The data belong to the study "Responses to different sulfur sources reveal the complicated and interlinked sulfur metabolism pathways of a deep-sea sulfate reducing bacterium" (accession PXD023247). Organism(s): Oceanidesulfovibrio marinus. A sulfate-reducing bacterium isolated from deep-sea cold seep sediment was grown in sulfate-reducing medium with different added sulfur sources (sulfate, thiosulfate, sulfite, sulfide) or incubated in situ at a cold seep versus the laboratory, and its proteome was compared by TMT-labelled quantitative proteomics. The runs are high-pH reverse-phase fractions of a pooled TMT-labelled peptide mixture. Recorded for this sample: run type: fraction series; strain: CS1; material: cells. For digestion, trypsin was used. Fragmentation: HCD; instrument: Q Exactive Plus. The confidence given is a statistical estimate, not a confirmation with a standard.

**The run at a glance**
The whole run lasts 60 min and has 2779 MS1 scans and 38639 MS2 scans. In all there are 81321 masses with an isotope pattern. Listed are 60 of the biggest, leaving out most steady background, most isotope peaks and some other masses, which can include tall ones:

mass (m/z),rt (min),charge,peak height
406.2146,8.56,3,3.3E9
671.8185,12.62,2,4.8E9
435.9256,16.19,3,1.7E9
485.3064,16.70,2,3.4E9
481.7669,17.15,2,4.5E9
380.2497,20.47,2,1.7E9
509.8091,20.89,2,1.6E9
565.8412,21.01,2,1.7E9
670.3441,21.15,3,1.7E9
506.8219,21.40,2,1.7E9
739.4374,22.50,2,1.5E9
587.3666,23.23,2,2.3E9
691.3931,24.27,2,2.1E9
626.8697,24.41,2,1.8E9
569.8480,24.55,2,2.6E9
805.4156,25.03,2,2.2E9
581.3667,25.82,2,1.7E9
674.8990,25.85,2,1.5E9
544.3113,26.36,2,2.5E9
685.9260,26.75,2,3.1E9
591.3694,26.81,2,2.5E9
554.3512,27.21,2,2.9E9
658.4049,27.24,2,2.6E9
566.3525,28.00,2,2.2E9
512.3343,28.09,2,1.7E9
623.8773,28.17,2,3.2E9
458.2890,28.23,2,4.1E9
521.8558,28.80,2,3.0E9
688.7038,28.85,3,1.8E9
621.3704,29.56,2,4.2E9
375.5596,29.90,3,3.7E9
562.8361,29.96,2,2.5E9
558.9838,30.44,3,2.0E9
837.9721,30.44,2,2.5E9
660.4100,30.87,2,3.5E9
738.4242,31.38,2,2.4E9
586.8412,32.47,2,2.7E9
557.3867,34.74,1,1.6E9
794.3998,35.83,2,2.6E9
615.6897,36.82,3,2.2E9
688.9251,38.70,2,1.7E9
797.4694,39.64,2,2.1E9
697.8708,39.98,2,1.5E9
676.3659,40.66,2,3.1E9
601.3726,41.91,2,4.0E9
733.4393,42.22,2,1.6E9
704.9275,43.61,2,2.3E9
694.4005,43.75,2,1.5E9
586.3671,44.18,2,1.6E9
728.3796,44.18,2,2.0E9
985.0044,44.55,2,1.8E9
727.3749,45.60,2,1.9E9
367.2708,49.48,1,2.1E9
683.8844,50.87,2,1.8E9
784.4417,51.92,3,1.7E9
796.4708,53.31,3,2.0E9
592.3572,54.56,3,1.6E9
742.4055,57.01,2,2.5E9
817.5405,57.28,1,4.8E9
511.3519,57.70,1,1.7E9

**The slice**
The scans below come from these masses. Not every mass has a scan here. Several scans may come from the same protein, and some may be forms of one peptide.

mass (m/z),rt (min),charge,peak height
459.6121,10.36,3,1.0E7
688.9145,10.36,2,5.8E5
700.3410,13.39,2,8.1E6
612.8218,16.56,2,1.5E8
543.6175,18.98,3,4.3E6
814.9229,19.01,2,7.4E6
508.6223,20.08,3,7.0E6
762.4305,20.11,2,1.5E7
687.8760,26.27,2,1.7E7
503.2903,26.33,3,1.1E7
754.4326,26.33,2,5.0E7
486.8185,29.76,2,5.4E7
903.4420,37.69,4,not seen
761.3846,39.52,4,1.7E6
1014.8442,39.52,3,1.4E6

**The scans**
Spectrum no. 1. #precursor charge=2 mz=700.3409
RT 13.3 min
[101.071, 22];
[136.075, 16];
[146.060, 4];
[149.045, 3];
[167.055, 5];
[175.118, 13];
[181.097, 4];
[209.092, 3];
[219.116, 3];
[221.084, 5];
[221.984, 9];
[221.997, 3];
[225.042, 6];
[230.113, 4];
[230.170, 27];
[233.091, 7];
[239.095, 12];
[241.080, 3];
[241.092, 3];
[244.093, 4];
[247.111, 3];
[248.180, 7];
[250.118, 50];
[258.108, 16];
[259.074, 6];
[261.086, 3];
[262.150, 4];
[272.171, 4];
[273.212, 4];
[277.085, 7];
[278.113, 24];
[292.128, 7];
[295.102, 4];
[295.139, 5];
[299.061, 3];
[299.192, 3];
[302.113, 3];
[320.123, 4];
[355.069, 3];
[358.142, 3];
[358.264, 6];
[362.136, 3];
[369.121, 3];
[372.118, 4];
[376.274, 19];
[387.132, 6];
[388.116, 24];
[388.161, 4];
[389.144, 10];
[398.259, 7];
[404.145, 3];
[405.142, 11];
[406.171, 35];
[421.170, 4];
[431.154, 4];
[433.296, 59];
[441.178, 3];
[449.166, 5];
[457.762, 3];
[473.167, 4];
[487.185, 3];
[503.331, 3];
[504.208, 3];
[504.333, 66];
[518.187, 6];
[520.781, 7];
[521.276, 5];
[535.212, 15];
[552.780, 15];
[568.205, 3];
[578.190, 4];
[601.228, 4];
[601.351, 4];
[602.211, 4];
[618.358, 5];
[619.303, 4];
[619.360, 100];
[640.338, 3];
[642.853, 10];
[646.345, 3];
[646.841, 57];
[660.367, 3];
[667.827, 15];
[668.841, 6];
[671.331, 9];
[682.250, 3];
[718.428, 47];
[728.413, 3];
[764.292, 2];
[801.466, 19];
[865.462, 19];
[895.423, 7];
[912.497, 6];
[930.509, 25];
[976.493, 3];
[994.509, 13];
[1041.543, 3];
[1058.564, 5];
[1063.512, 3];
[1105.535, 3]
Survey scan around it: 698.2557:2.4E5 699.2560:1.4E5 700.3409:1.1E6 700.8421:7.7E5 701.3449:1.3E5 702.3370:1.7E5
Annotated peaks: 101.071: immonium Q; 136.075: immonium Y; 219.116: internal M(+15.99)V-28; 230.113: internal QE-28; 230.170: intact tag; 244.093: internal DAG; 247.111: internal M(+15.99)V; 250.118: a2; 258.108: internal QE; 259.074: internal EM(+15.99)-18; 261.086: b2-17; 277.085: internal EM(+15.99); 278.113: b2; 292.128: internal YQ; 358.264: y1-18; 362.136: internal M(+15.99)VD; 376.274: y1; 387.132: internal QEM(+15.99)-18; 388.161: b3-18; 389.144: b3-17; 405.142: internal QEM(+15.99); 406.171: b3; 421.170: internal YQE; 433.296: y2; 504.208: internal QEM(+15.99)V; 504.333: y3; 518.187: b4-17; 535.212: b4; 552.780: y8-18^2+; 568.205: internal YQEM(+15.99); 601.351: y4-18; 619.360: y4; 682.250: b5; 718.428: y5; 764.292: b6-17; 801.466: y6-64; 865.462: y6; 930.509: y7-64; 976.493: y7-18; 994.509: y7; 1058.564: y8-64; 1105.535: y8-17
Possible peptides: {"NYQEM(+15.99)VDAGK(+229.16)": "99%"}
Source protein: 2Fe-2S iron-sulfur cluster binding domain-containing protein (E8L03_11880, A0ABX6NH41)

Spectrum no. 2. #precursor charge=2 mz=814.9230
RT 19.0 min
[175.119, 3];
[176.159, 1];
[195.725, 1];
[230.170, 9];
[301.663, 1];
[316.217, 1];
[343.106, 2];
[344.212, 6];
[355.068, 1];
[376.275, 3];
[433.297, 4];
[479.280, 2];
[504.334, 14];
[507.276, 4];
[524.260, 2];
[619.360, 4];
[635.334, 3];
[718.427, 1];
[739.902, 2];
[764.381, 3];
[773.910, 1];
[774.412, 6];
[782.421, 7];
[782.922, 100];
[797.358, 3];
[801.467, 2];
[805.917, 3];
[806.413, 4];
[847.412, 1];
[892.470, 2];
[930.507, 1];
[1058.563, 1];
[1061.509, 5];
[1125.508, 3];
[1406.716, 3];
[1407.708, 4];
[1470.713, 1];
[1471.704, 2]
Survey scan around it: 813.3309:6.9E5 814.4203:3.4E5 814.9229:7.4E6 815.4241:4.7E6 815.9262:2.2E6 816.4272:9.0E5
Relative to scan 1, this peptide measures about 229.16 Da heavier. Recurring here: scan 1's y1, y2, y3, y4 and y5. Shifted by that mass: that scan's b2 to 507.276, b3 to 635.334, b4 to 764.381.
Annotated peaks: 230.170: intact tag; 316.217: a1; 344.212: b1; 376.275: y1; 433.297: y2; 479.280: a2; 504.334: y3; 507.276: b2; 619.360: y4; 635.334: b3; 718.427: y5; 764.381: b4; 782.922: parent-64^2+; 801.467: y6-64; 805.917: parent-18^2+; 806.413: parent-17^2+; 847.412: b5-64; 930.507: y7-64; 1058.563: y8-64; 1061.509: b7-64; 1125.508: b7
Possible peptides: {"(+229.16)-NYQEM(+15.99)VDAGK(+229.16)": "99%"}
Source protein: 2Fe-2S iron-sulfur cluster binding domain-containing protein (E8L03_11880, A0ABX6NH41)

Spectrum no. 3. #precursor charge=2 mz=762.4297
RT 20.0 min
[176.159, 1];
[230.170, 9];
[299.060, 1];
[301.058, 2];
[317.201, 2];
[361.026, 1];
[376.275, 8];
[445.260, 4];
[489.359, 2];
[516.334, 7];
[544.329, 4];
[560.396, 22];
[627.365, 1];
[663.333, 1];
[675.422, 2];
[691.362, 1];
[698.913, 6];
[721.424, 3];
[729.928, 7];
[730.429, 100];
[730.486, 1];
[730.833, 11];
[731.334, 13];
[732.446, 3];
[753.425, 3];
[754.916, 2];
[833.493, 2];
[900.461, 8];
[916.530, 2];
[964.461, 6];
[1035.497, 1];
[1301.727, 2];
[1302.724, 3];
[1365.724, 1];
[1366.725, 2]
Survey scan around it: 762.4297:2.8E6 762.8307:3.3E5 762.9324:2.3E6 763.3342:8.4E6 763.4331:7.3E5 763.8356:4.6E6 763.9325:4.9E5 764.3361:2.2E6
Annotated peaks: 230.170: intact tag; 317.201: b1; 376.275: y1; 445.260: b2; 489.359: y2; 516.334: a3; 544.329: b3; 560.396: y3; 627.365: b4-64; 675.422: y4; 691.362: b4; 730.429: parent-64^2+; 732.446: y5; 753.425: parent-18^2+; 833.493: y6; 900.461: b7-64; 916.530: y7-64; 964.461: b7; 1035.497: b8
Possible peptides: {"(+229.16)-SQVM(+15.99)TGN(+0.98)AIK(+229.16)": "99%"}
Source protein: 2Fe-2S iron-sulfur cluster binding domain-containing protein (E8L03_11880, A0ABX6NH41)

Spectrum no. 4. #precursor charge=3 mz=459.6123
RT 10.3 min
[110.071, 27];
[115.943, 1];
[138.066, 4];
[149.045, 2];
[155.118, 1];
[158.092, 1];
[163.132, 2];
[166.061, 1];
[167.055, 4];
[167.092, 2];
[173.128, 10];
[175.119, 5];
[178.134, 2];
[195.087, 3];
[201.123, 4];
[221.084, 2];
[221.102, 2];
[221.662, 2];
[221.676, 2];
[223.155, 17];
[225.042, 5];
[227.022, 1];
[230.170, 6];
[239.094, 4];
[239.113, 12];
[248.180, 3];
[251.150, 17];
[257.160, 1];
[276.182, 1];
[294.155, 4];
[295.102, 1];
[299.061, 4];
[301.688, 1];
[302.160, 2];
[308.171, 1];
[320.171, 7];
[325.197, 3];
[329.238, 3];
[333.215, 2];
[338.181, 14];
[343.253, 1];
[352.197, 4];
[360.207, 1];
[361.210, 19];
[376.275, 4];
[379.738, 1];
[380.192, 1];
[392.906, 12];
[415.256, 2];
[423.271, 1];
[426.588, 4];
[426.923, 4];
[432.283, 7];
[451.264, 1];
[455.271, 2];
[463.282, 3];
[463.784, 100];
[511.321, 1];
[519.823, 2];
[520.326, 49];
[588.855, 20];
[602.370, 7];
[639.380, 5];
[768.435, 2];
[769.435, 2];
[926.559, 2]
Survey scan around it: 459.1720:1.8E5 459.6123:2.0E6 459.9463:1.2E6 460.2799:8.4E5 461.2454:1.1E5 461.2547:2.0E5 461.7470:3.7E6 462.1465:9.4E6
Annotated peaks: 110.071: immonium H; 173.128: a2; 201.123: b2; 221.102: internal TH-18; 223.155: internal HL-28; 230.170: intact tag; 239.113: internal TH; 251.150: internal HL; 301.688: y3^2+; 320.171: b3-18; 325.197: internal PAR; 338.181: b3; 352.197: internal THL; 376.275: y1; 379.738: y4^2+; 392.906: y8^3+; 415.256: y5^2+; 423.271: a4; 426.588: y9^3+; 426.923: y9^3+ 13C; 451.264: b4; 455.271: y6-17^2+; 463.784: y6^2+; 511.321: y7-18^2+; 520.326: y7^2+; 588.855: y8^2+; 602.370: y3; 639.380: y9^2+; 926.559: y6
Possible peptides: {"VTHLPARPEK(+229.16)": "99%"}
Source protein: 2Fe-2S iron-sulfur cluster binding domain-containing protein (E8L03_11880, A0ABX6NH41)

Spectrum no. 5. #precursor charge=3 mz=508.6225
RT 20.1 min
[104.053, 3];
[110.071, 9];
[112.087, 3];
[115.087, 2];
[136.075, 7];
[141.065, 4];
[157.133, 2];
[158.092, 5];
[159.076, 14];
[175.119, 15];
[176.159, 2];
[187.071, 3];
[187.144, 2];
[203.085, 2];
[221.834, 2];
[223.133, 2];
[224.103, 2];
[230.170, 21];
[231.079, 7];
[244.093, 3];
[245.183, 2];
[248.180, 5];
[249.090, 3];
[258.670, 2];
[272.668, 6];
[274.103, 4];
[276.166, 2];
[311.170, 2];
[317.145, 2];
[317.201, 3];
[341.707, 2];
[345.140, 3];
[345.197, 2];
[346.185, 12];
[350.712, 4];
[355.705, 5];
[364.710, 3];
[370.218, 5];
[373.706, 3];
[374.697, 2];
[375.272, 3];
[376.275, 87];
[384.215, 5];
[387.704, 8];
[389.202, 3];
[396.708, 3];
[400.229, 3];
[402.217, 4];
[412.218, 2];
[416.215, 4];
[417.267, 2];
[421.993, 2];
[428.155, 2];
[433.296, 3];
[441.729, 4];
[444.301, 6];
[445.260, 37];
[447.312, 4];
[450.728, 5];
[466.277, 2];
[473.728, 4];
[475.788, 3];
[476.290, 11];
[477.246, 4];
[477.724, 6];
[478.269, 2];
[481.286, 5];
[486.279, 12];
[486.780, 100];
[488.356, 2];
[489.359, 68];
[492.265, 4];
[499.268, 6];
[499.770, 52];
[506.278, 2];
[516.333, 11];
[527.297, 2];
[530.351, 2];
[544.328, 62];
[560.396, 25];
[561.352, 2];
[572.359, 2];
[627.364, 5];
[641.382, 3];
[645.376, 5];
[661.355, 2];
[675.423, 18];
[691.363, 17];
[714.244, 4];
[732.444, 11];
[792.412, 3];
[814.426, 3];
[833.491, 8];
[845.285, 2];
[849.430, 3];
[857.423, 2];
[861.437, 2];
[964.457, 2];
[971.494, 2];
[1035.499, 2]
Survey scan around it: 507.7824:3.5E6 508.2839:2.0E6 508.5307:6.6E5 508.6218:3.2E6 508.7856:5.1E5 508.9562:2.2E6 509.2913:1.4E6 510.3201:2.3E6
The same neutral mass as scan 3, in a different charge state and at about the same time. Shared peaks include that scan's b7, b8, y1, y2, y3, y4, y5 and y6.
Annotated peaks: 104.053: immonium M; 141.065: internal TG-18; 159.076: internal TG; 187.071: internal N(+0.98)A; 230.170: intact tag; 231.079: internal M(+15.99)T-18; 244.093: internal GN(+0.98)A; 245.183: y2^2+; 249.090: internal M(+15.99)T; 274.103: internal TGN(+0.98); 317.201: b1; 345.140: internal TGN(+0.98)A; 376.275: y1; 417.267: a2; 445.260: b2; 489.359: y2; 516.333: a3; 527.297: b3-17; 544.328: b3; 560.396: y3; 627.364: b4-64; 675.423: y4; 691.363: b4; 732.444: y5; 792.412: b5; 833.491: y6; 849.430: b6; 964.457: b7; 971.494: b8-64; 1035.499: b8
Possible peptides: {"(+229.16)-SQVM(+15.99)TGN(+0.98)AIK(+229.16)": "99%"}
Source protein: 2Fe-2S iron-sulfur cluster binding domain-containing protein (E8L03_11880, A0ABX6NH41)

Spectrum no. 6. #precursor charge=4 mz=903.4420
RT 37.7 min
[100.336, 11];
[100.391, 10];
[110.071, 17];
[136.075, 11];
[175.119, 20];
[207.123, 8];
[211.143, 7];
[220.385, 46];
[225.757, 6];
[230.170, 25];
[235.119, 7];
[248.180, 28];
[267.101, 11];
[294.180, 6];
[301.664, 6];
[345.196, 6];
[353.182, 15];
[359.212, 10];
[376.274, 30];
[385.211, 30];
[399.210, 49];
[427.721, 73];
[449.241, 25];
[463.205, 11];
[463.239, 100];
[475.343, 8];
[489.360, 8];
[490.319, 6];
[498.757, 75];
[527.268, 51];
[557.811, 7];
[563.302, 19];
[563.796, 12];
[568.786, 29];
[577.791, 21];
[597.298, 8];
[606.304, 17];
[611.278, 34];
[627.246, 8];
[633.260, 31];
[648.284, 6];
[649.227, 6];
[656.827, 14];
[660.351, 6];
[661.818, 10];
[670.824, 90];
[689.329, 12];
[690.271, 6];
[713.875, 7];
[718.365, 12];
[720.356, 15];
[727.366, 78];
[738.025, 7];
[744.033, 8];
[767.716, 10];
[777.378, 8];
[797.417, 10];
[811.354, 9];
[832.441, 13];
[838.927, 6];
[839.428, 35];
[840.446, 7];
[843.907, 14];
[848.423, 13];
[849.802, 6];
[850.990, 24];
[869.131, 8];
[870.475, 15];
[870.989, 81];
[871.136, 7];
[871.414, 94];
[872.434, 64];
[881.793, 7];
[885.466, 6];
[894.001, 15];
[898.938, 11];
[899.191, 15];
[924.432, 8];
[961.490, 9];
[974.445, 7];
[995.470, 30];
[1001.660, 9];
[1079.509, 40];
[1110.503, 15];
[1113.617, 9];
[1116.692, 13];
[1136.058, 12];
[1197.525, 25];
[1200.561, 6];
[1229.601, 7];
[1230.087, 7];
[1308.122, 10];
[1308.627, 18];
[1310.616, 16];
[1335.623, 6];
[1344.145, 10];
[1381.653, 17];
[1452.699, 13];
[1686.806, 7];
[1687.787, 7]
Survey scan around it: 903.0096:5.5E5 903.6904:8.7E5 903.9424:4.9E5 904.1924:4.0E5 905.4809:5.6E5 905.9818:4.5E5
Annotated peaks: 110.071: immonium H; 136.075: immonium Y; 175.119: y1; 207.123: internal PH-28; 211.143: internal LP; 230.170: intact tag; 235.119: internal PH; 359.212: b1; 399.210: b5^2+; 427.721: b6^2+; 463.205: y4; 463.239: b7^2+; 498.757: b8^2+; 527.268: b9^2+; 563.302: b3; 568.786: b10-18^2+; 577.791: b10^2+; 597.298: b11-18^2+; 606.304: b11^2+; 648.284: y6; 660.351: b4; 661.818: b12-18^2+; 670.824: b12^2+; 718.365: b13-18^2+; 720.356: b19^3+; 727.366: b13^2+; 744.033: b20^3+; 767.716: b21^3+; 797.417: b5; 811.354: y7; 832.441: b15^2+; 843.907: y16^2+; 898.938: parent-18^4+; 899.191: parent-17^4+; 924.432: y8; 974.445: y18^2+; 995.470: y9; 1079.509: y20^2+; 1110.503: y10; 1136.058: y21^2+; 1197.525: y11; 1200.561: y22^2+; 1308.122: y25^2+; 1308.627: b24^2+; 1310.616: y12; 1344.145: b25^2+; 1381.653: y13; 1452.699: y14; 1686.806: y16
Possible peptides: {"(+229.16)-EFGPHGAAGTGELPLTC(+57.02)PHAAISN(+0.98)AIYNAC(+57.02)GAR": "99%"}
Source protein: 2Fe-2S iron-sulfur cluster binding domain-containing protein (E8L03_11880, A0ABX6NH41)

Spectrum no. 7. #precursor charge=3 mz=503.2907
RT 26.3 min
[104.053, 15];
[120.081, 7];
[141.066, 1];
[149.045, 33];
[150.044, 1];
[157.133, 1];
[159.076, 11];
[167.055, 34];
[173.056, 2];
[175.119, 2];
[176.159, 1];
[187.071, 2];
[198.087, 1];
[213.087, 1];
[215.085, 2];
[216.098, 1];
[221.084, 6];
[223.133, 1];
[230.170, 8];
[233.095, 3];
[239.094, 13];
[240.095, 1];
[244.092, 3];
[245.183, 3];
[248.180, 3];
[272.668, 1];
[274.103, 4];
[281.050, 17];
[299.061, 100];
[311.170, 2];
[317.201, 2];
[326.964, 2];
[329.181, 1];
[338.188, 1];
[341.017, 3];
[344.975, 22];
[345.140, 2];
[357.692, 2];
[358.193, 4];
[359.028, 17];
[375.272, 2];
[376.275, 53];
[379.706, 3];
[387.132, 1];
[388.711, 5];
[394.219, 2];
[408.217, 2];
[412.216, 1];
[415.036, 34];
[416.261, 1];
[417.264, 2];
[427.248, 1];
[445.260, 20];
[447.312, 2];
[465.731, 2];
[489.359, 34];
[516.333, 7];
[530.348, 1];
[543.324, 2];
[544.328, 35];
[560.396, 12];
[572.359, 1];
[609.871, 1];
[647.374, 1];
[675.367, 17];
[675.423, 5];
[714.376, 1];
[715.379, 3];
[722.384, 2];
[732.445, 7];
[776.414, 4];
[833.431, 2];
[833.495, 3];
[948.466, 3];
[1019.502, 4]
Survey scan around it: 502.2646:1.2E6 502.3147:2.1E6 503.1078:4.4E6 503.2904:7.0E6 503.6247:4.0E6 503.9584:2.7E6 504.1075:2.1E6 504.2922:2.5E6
Against scan 3, the neutral mass is about 15.99 Da lighter. Recurring here: scan 3's b2, b3, y1, y2, y3, y4, y5 and y6. Moved by the same mass: that scan's b4 to 675.367, b7 to 948.466, b8 to 1019.502.
Annotated peaks: 104.053: immonium M; 230.170: intact tag; 244.092: internal GN(+0.98)A; 245.183: y2^2+; 274.103: internal TGN(+0.98); 317.201: b1; 345.140: internal TGN(+0.98)A; 376.275: y1; 417.264: a2; 427.248: b2-18; 445.260: b2; 489.359: y2; 516.333: a3; 544.328: b3; 560.396: y3; 647.374: a4; 675.367: b4; 675.423: y4; 732.445: y5; 776.414: b5; 833.431: b6; 833.495: y6; 948.466: b7; 1019.502: b8
Possible peptides: {"(+229.16)-SQVMTGN(+0.98)AIK(+229.16)": "99%"}
Source protein: 2Fe-2S iron-sulfur cluster binding domain-containing protein (E8L03_11880, A0ABX6NH41)

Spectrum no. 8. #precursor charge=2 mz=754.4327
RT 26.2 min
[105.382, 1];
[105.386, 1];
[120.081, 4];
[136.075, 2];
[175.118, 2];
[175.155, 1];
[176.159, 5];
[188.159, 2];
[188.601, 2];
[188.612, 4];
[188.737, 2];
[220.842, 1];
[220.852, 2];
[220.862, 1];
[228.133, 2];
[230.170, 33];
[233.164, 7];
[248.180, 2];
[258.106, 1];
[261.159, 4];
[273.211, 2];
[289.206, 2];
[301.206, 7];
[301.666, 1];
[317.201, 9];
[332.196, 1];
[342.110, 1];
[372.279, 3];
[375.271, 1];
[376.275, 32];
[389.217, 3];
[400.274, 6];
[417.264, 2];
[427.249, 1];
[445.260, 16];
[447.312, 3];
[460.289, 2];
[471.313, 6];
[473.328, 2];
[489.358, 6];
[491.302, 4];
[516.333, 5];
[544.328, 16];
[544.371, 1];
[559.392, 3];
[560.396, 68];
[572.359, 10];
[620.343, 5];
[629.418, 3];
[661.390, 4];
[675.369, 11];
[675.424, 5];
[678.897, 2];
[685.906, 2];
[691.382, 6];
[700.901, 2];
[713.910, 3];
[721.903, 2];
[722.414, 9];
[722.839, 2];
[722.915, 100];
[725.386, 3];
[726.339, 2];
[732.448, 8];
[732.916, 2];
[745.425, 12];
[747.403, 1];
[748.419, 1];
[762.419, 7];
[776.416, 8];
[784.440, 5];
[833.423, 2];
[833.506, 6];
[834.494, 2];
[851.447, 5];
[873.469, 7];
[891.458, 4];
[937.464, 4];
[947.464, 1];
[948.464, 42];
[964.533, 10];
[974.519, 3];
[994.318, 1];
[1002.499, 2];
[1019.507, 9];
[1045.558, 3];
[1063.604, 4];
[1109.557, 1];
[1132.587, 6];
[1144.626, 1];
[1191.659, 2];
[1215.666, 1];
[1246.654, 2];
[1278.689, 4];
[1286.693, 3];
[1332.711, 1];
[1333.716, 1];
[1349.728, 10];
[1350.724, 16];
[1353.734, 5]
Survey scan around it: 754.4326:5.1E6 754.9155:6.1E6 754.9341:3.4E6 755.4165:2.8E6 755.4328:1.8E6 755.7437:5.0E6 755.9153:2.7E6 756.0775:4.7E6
The same neutral mass as scan 7, at another charge and at about the same time. Shared peaks include scan 7's b5, b7, b8, y1, y2, y3, y4 and y5.
Annotated peaks: 228.133: internal QV; 230.170: intact tag; 289.206: a1; 317.201: b1; 376.275: y1; 417.264: a2; 427.249: b2-18; 445.260: b2; 489.358: y2; 516.333: a3; 544.328: b3; 560.396: y3; 675.369: b4; 675.424: y4; 732.448: y5; 745.425: parent-18^2+; 748.419: a5; 776.416: b5; 948.464: b7; 964.533: y7; 1019.507: b8; 1063.604: y8; 1132.587: b9; 1191.659: y9
Possible peptides: {"(+229.16)-SQVMTGN(+0.98)AIK(+229.16)": "99%"}
Source protein: 2Fe-2S iron-sulfur cluster binding domain-containing protein (E8L03_11880, A0ABX6NH41)

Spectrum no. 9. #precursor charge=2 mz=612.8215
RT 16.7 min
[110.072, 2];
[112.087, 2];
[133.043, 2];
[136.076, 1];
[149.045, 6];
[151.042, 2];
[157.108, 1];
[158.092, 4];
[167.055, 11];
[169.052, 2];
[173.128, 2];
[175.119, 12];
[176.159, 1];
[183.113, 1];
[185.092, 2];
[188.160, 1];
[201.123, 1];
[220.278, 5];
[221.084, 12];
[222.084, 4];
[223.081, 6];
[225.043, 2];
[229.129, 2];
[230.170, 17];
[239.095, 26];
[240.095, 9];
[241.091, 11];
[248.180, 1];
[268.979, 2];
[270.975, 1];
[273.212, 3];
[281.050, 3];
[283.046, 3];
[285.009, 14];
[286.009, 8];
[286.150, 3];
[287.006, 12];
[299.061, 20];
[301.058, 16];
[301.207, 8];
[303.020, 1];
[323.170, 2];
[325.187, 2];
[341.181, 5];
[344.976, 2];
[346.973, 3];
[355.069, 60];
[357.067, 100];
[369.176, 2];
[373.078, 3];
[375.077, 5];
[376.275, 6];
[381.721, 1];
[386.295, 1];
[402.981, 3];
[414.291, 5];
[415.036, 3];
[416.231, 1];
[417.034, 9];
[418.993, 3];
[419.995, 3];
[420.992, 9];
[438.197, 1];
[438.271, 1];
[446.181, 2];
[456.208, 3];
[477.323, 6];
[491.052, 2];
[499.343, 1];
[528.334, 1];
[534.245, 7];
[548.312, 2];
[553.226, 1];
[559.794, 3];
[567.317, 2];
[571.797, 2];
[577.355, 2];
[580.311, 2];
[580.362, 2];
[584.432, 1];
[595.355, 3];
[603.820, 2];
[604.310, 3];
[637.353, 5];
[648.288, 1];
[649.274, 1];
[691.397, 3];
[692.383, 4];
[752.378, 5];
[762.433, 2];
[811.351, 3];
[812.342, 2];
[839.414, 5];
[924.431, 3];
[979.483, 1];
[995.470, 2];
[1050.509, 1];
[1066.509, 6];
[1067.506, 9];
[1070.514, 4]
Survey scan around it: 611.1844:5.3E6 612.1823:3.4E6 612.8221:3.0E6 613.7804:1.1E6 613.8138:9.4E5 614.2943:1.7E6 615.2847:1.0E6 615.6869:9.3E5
Relative to scan 6, this peptide measures about 2386.11 Da lighter. Shared peaks include scan 6's y1, y6, y7 and y8.
Annotated peaks: 112.087: immonium R-17; 133.043: immonium C(cam); 136.076: immonium Y; 157.108: y1-18; 158.092: y1-17; 175.119: y1; 229.129: y2-17; 230.170: intact tag; 273.212: a1; 286.150: y3-17; 301.207: b1; 386.295: a2; 414.291: b2; 446.181: y4-17; 534.245: y5; 577.355: b3; 603.820: parent-18^2+; 604.310: parent-17^2+; 648.288: y6; 691.397: b4; 762.433: b5; 811.351: y7; 924.431: y8; 979.483: b7
Possible peptides: {"(+229.16)-AIYNAC(+57.02)GAR": "90%"}
Source protein: 2Fe-2S iron-sulfur cluster binding domain-containing protein (E8L03_11880, A0ABX6NH41)

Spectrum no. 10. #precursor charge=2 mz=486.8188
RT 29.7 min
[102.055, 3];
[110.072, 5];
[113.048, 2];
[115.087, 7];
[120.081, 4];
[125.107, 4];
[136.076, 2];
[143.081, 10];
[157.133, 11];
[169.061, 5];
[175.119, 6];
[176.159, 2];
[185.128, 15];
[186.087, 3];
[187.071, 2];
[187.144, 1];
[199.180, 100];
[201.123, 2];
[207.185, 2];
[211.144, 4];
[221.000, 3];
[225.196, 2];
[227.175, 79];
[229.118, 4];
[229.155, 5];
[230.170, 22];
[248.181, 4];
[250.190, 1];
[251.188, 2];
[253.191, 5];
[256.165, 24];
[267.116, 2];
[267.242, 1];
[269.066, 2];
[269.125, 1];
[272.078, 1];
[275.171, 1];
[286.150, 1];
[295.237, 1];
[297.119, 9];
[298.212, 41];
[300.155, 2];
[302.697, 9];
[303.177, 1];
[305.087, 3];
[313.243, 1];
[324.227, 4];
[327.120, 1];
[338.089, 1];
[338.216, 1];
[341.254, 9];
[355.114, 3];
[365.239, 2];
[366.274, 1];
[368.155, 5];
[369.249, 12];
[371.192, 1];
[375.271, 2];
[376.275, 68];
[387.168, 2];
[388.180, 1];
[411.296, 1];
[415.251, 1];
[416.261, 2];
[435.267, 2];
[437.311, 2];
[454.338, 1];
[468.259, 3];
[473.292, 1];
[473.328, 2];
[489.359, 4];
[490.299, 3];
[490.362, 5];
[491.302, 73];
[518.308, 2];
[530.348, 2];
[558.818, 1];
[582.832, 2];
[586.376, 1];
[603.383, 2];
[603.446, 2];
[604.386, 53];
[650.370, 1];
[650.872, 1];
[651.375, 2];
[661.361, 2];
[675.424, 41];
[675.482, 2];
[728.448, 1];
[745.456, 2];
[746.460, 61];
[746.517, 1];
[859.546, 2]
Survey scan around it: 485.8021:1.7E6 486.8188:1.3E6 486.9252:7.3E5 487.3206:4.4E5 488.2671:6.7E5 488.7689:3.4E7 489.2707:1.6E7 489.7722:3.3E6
Annotated peaks: 115.087: internal AA-28; 143.081: internal AA; 157.133: internal LA-28; 185.128: internal LA; 199.180: a2; 201.123: internal LD-28; 227.175: b2; 229.118: internal LD; 230.170: intact tag; 256.165: internal LAA; 298.212: b3; 300.155: internal ALD; 338.216: y4^2+; 341.254: a4; 369.249: b4; 371.192: internal AALD; 376.275: y1; 473.292: y2-18; 491.302: y2; 586.376: y3-18; 604.386: y3; 675.424: y4; 728.448: y5-18; 746.460: y5; 859.546: y6
Possible peptides: {"LLAALDK(+229.16)": "99%"}
Source protein: 2Fe-2S iron-sulfur cluster binding domain-containing protein (E8L03_11880, A0ABX6NH41)

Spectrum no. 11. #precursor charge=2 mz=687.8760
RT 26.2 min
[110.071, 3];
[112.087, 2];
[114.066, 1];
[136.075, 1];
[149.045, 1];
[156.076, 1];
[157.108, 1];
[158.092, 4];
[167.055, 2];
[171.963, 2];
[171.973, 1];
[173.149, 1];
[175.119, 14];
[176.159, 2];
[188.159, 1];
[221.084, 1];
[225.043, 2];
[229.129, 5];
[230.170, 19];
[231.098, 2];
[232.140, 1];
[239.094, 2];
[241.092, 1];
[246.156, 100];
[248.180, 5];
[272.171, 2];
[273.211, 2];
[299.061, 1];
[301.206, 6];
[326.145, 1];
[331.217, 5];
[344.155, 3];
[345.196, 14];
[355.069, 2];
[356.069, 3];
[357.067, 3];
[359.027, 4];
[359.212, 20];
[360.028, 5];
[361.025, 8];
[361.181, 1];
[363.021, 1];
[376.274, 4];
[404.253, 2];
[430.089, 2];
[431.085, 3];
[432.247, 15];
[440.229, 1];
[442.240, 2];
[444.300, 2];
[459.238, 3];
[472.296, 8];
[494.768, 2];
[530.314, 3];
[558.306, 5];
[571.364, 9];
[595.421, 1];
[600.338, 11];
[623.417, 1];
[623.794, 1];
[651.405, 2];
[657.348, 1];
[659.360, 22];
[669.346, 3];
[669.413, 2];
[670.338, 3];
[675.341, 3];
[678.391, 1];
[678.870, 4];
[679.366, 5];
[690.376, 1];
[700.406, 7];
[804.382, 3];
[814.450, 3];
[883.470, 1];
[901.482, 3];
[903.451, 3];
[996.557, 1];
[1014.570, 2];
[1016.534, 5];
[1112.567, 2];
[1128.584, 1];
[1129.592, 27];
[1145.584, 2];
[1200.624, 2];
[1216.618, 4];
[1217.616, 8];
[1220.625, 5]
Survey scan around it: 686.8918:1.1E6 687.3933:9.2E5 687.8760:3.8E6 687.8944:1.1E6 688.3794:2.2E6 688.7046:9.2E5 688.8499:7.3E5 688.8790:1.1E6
Annotated peaks: 112.087: immonium R-17; 157.108: y1-18; 158.092: y1-17; 175.119: y1; 229.129: y2-17; 230.170: intact tag; 246.156: y2; 331.217: a1; 344.155: y3-17; 359.212: b1; 361.181: y3; 444.300: a2; 472.296: b2; 571.364: b3; 675.341: y6; 678.870: parent-18^2+; 679.366: parent-17^2+; 700.406: b4; 804.382: y7; 814.450: b5; 883.470: b6-18; 901.482: b6; 903.451: y8; 996.557: b7-18; 1014.570: b7; 1016.534: y9; 1112.567: b8-17; 1129.592: b8; 1200.624: b9
Possible peptides: {"(+229.16)-ELVENSLDAR": "99%"}
Source protein: DNA mismatch repair protein MutL (mutL, A0ABX6NL73)

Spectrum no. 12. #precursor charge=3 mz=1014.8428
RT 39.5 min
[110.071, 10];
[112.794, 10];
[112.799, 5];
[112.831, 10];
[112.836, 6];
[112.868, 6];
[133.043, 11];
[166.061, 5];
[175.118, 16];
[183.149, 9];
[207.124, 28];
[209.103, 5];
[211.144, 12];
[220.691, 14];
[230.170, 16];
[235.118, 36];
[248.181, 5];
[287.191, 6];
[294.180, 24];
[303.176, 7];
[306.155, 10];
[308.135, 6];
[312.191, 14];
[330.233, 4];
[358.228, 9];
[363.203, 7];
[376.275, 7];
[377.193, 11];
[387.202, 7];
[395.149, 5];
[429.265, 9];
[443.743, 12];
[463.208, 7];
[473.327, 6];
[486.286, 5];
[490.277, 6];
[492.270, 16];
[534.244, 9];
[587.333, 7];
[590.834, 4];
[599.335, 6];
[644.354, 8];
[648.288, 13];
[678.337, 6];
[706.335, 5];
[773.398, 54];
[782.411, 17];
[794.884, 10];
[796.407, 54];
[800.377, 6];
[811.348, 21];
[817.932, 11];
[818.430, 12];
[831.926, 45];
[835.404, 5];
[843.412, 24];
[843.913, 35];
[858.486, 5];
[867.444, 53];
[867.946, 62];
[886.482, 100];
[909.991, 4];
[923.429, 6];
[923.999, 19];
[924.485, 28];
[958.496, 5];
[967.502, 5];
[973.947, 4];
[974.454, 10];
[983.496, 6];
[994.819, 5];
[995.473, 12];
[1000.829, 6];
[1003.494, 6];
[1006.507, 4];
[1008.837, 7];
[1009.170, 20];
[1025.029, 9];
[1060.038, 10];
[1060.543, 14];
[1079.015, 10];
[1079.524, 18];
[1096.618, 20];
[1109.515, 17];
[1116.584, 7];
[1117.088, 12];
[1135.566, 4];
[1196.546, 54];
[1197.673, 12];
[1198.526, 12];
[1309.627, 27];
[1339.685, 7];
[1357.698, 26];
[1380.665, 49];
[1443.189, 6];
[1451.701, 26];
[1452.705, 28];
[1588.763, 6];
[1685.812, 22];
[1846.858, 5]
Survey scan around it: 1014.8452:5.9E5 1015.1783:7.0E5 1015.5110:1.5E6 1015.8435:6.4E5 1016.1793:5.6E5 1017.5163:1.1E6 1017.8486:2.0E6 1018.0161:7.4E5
Relative to scan 9, this peptide measures about 1817.88 Da heavier. Recurring here: that scan's y1, y5, y6 and y7.
Annotated peaks: 110.071: immonium H; 133.043: immonium C(cam); 175.118: y1; 183.149: internal LP-28; 207.124: internal PH-28; 209.103: internal HA; 211.144: internal LP; 230.170: intact tag; 235.118: internal PH; 287.191: b1; 294.180: internal PLT-18; 303.176: y3; 306.155: internal PHA; 312.191: internal PLT; 330.233: a2; 358.228: b2; 377.193: internal PHAA; 395.149: internal C(+57.02)PH; 429.265: b3; 463.208: y4; 486.286: b4; 490.277: internal PHAAI; 534.244: y5; 587.333: b5; 644.354: b6; 648.288: y6; 706.335: internal PLTC(+57.02)PH; 773.398: b7; 794.884: y15^2+; 796.407: b14^2+; 811.348: y7; 831.926: b15^2+; 843.412: y16^2+; 843.913: y16^2+ 13C; 858.486: a8; 867.444: b16^2+; 867.946: b16^2+ 13C; 886.482: b8; 923.429: y17^2+; 958.496: b18-18^2+; 967.502: b18^2+; 973.947: y18^2+; 995.473: y9; 1008.837: parent-18^3+; 1009.170: parent-17^3+; 1060.038: b20^2+; 1060.543: b20^2+ 13C; 1079.015: y20^2+; 1079.524: y20^2+ 13C; 1096.618: b10; 1109.515: y10; 1116.584: b21^2+; 1117.088: b21^2+ 13C; 1135.566: y21^2+; 1196.546: y11; 1197.673: b11; 1309.627: y12; 1339.685: b12-18; 1357.698: b12; 1380.665: y13; 1451.701: y14; 1452.705: y14 13C; 1588.763: y15; 1685.812: y16
Possible peptides: {"(+229.16)-GAAGTGELPLTC(+57.02)PHAAISNAIYNAC(+57.02)GAR": "99%"}
Source protein: 2Fe-2S iron-sulfur cluster binding domain-containing protein (E8L03_11880, A0ABX6NH41)

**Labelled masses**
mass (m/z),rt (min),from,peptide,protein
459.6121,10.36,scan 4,VTHLPARPEK(+229.16),2Fe-2S iron-sulfur cluster binding domain-containing protein (A0ABX6NH41)
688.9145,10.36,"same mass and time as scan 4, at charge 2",VTHLPARPEK(+229.16),2Fe-2S iron-sulfur cluster binding domain-containing protein (A0ABX6NH41)
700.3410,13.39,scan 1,NYQEM(+15.99)VDAGK(+229.16),2Fe-2S iron-sulfur cluster binding domain-containing protein (A0ABX6NH41)
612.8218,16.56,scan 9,(+229.16)-AIYNAC(+57.02)GAR,2Fe-2S iron-sulfur cluster binding domain-containing protein (A0ABX6NH41)
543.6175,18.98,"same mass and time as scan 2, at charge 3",(+229.16)-NYQEM(+15.99)VDAGK(+229.16),2Fe-2S iron-sulfur cluster binding domain-containing protein (A0ABX6NH41)
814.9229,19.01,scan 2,(+229.16)-NYQEM(+15.99)VDAGK(+229.16),2Fe-2S iron-sulfur cluster binding domain-containing protein (A0ABX6NH41)
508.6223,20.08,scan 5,(+229.16)-SQVM(+15.99)TGN(+0.98)AIK(+229.16),2Fe-2S iron-sulfur cluster binding domain-containing protein (A0ABX6NH41)
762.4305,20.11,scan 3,(+229.16)-SQVM(+15.99)TGN(+0.98)AIK(+229.16),2Fe-2S iron-sulfur cluster binding domain-containing protein (A0ABX6NH41)
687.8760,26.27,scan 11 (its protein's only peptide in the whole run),(+229.16)-ELVENSLDAR,mutL (rests on one peptide)
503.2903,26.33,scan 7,(+229.16)-SQVMTGN(+0.98)AIK(+229.16),2Fe-2S iron-sulfur cluster binding domain-containing protein (A0ABX6NH41)
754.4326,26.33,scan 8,(+229.16)-SQVMTGN(+0.98)AIK(+229.16),2Fe-2S iron-sulfur cluster binding domain-containing protein (A0ABX6NH41)
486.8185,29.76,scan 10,LLAALDK(+229.16),2Fe-2S iron-sulfur cluster binding domain-containing protein (A0ABX6NH41)
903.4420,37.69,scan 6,(+229.16)-EFGPHGAAGTGELPLTC(+57.02)PHAAISN(+0.98)AIYNAC(+57.02)GAR,2Fe-2S iron-sulfur cluster binding domain-containing protein (A0ABX6NH41)
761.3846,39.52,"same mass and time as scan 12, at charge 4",(+229.16)-GAAGTGELPLTC(+57.02)PHAAISNAIYNAC(+57.02)GAR,2Fe-2S iron-sulfur cluster binding domain-containing protein (A0ABX6NH41)
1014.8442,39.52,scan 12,(+229.16)-GAAGTGELPLTC(+57.02)PHAAISNAIYNAC(+57.02)GAR,2Fe-2S iron-sulfur cluster binding domain-containing protein (A0ABX6NH41)

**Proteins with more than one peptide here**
- Scans 1, 2, 3, 4, 5, 6, 7, 8, 9, 10 and 12: 7 peptides of 2Fe-2S iron-sulfur cluster binding domain-containing protein (E8L03_11880, A0ABX6NH41). These scans cover residues 700-709, 715-721, 728-737 and 858-900 of its 907 residues.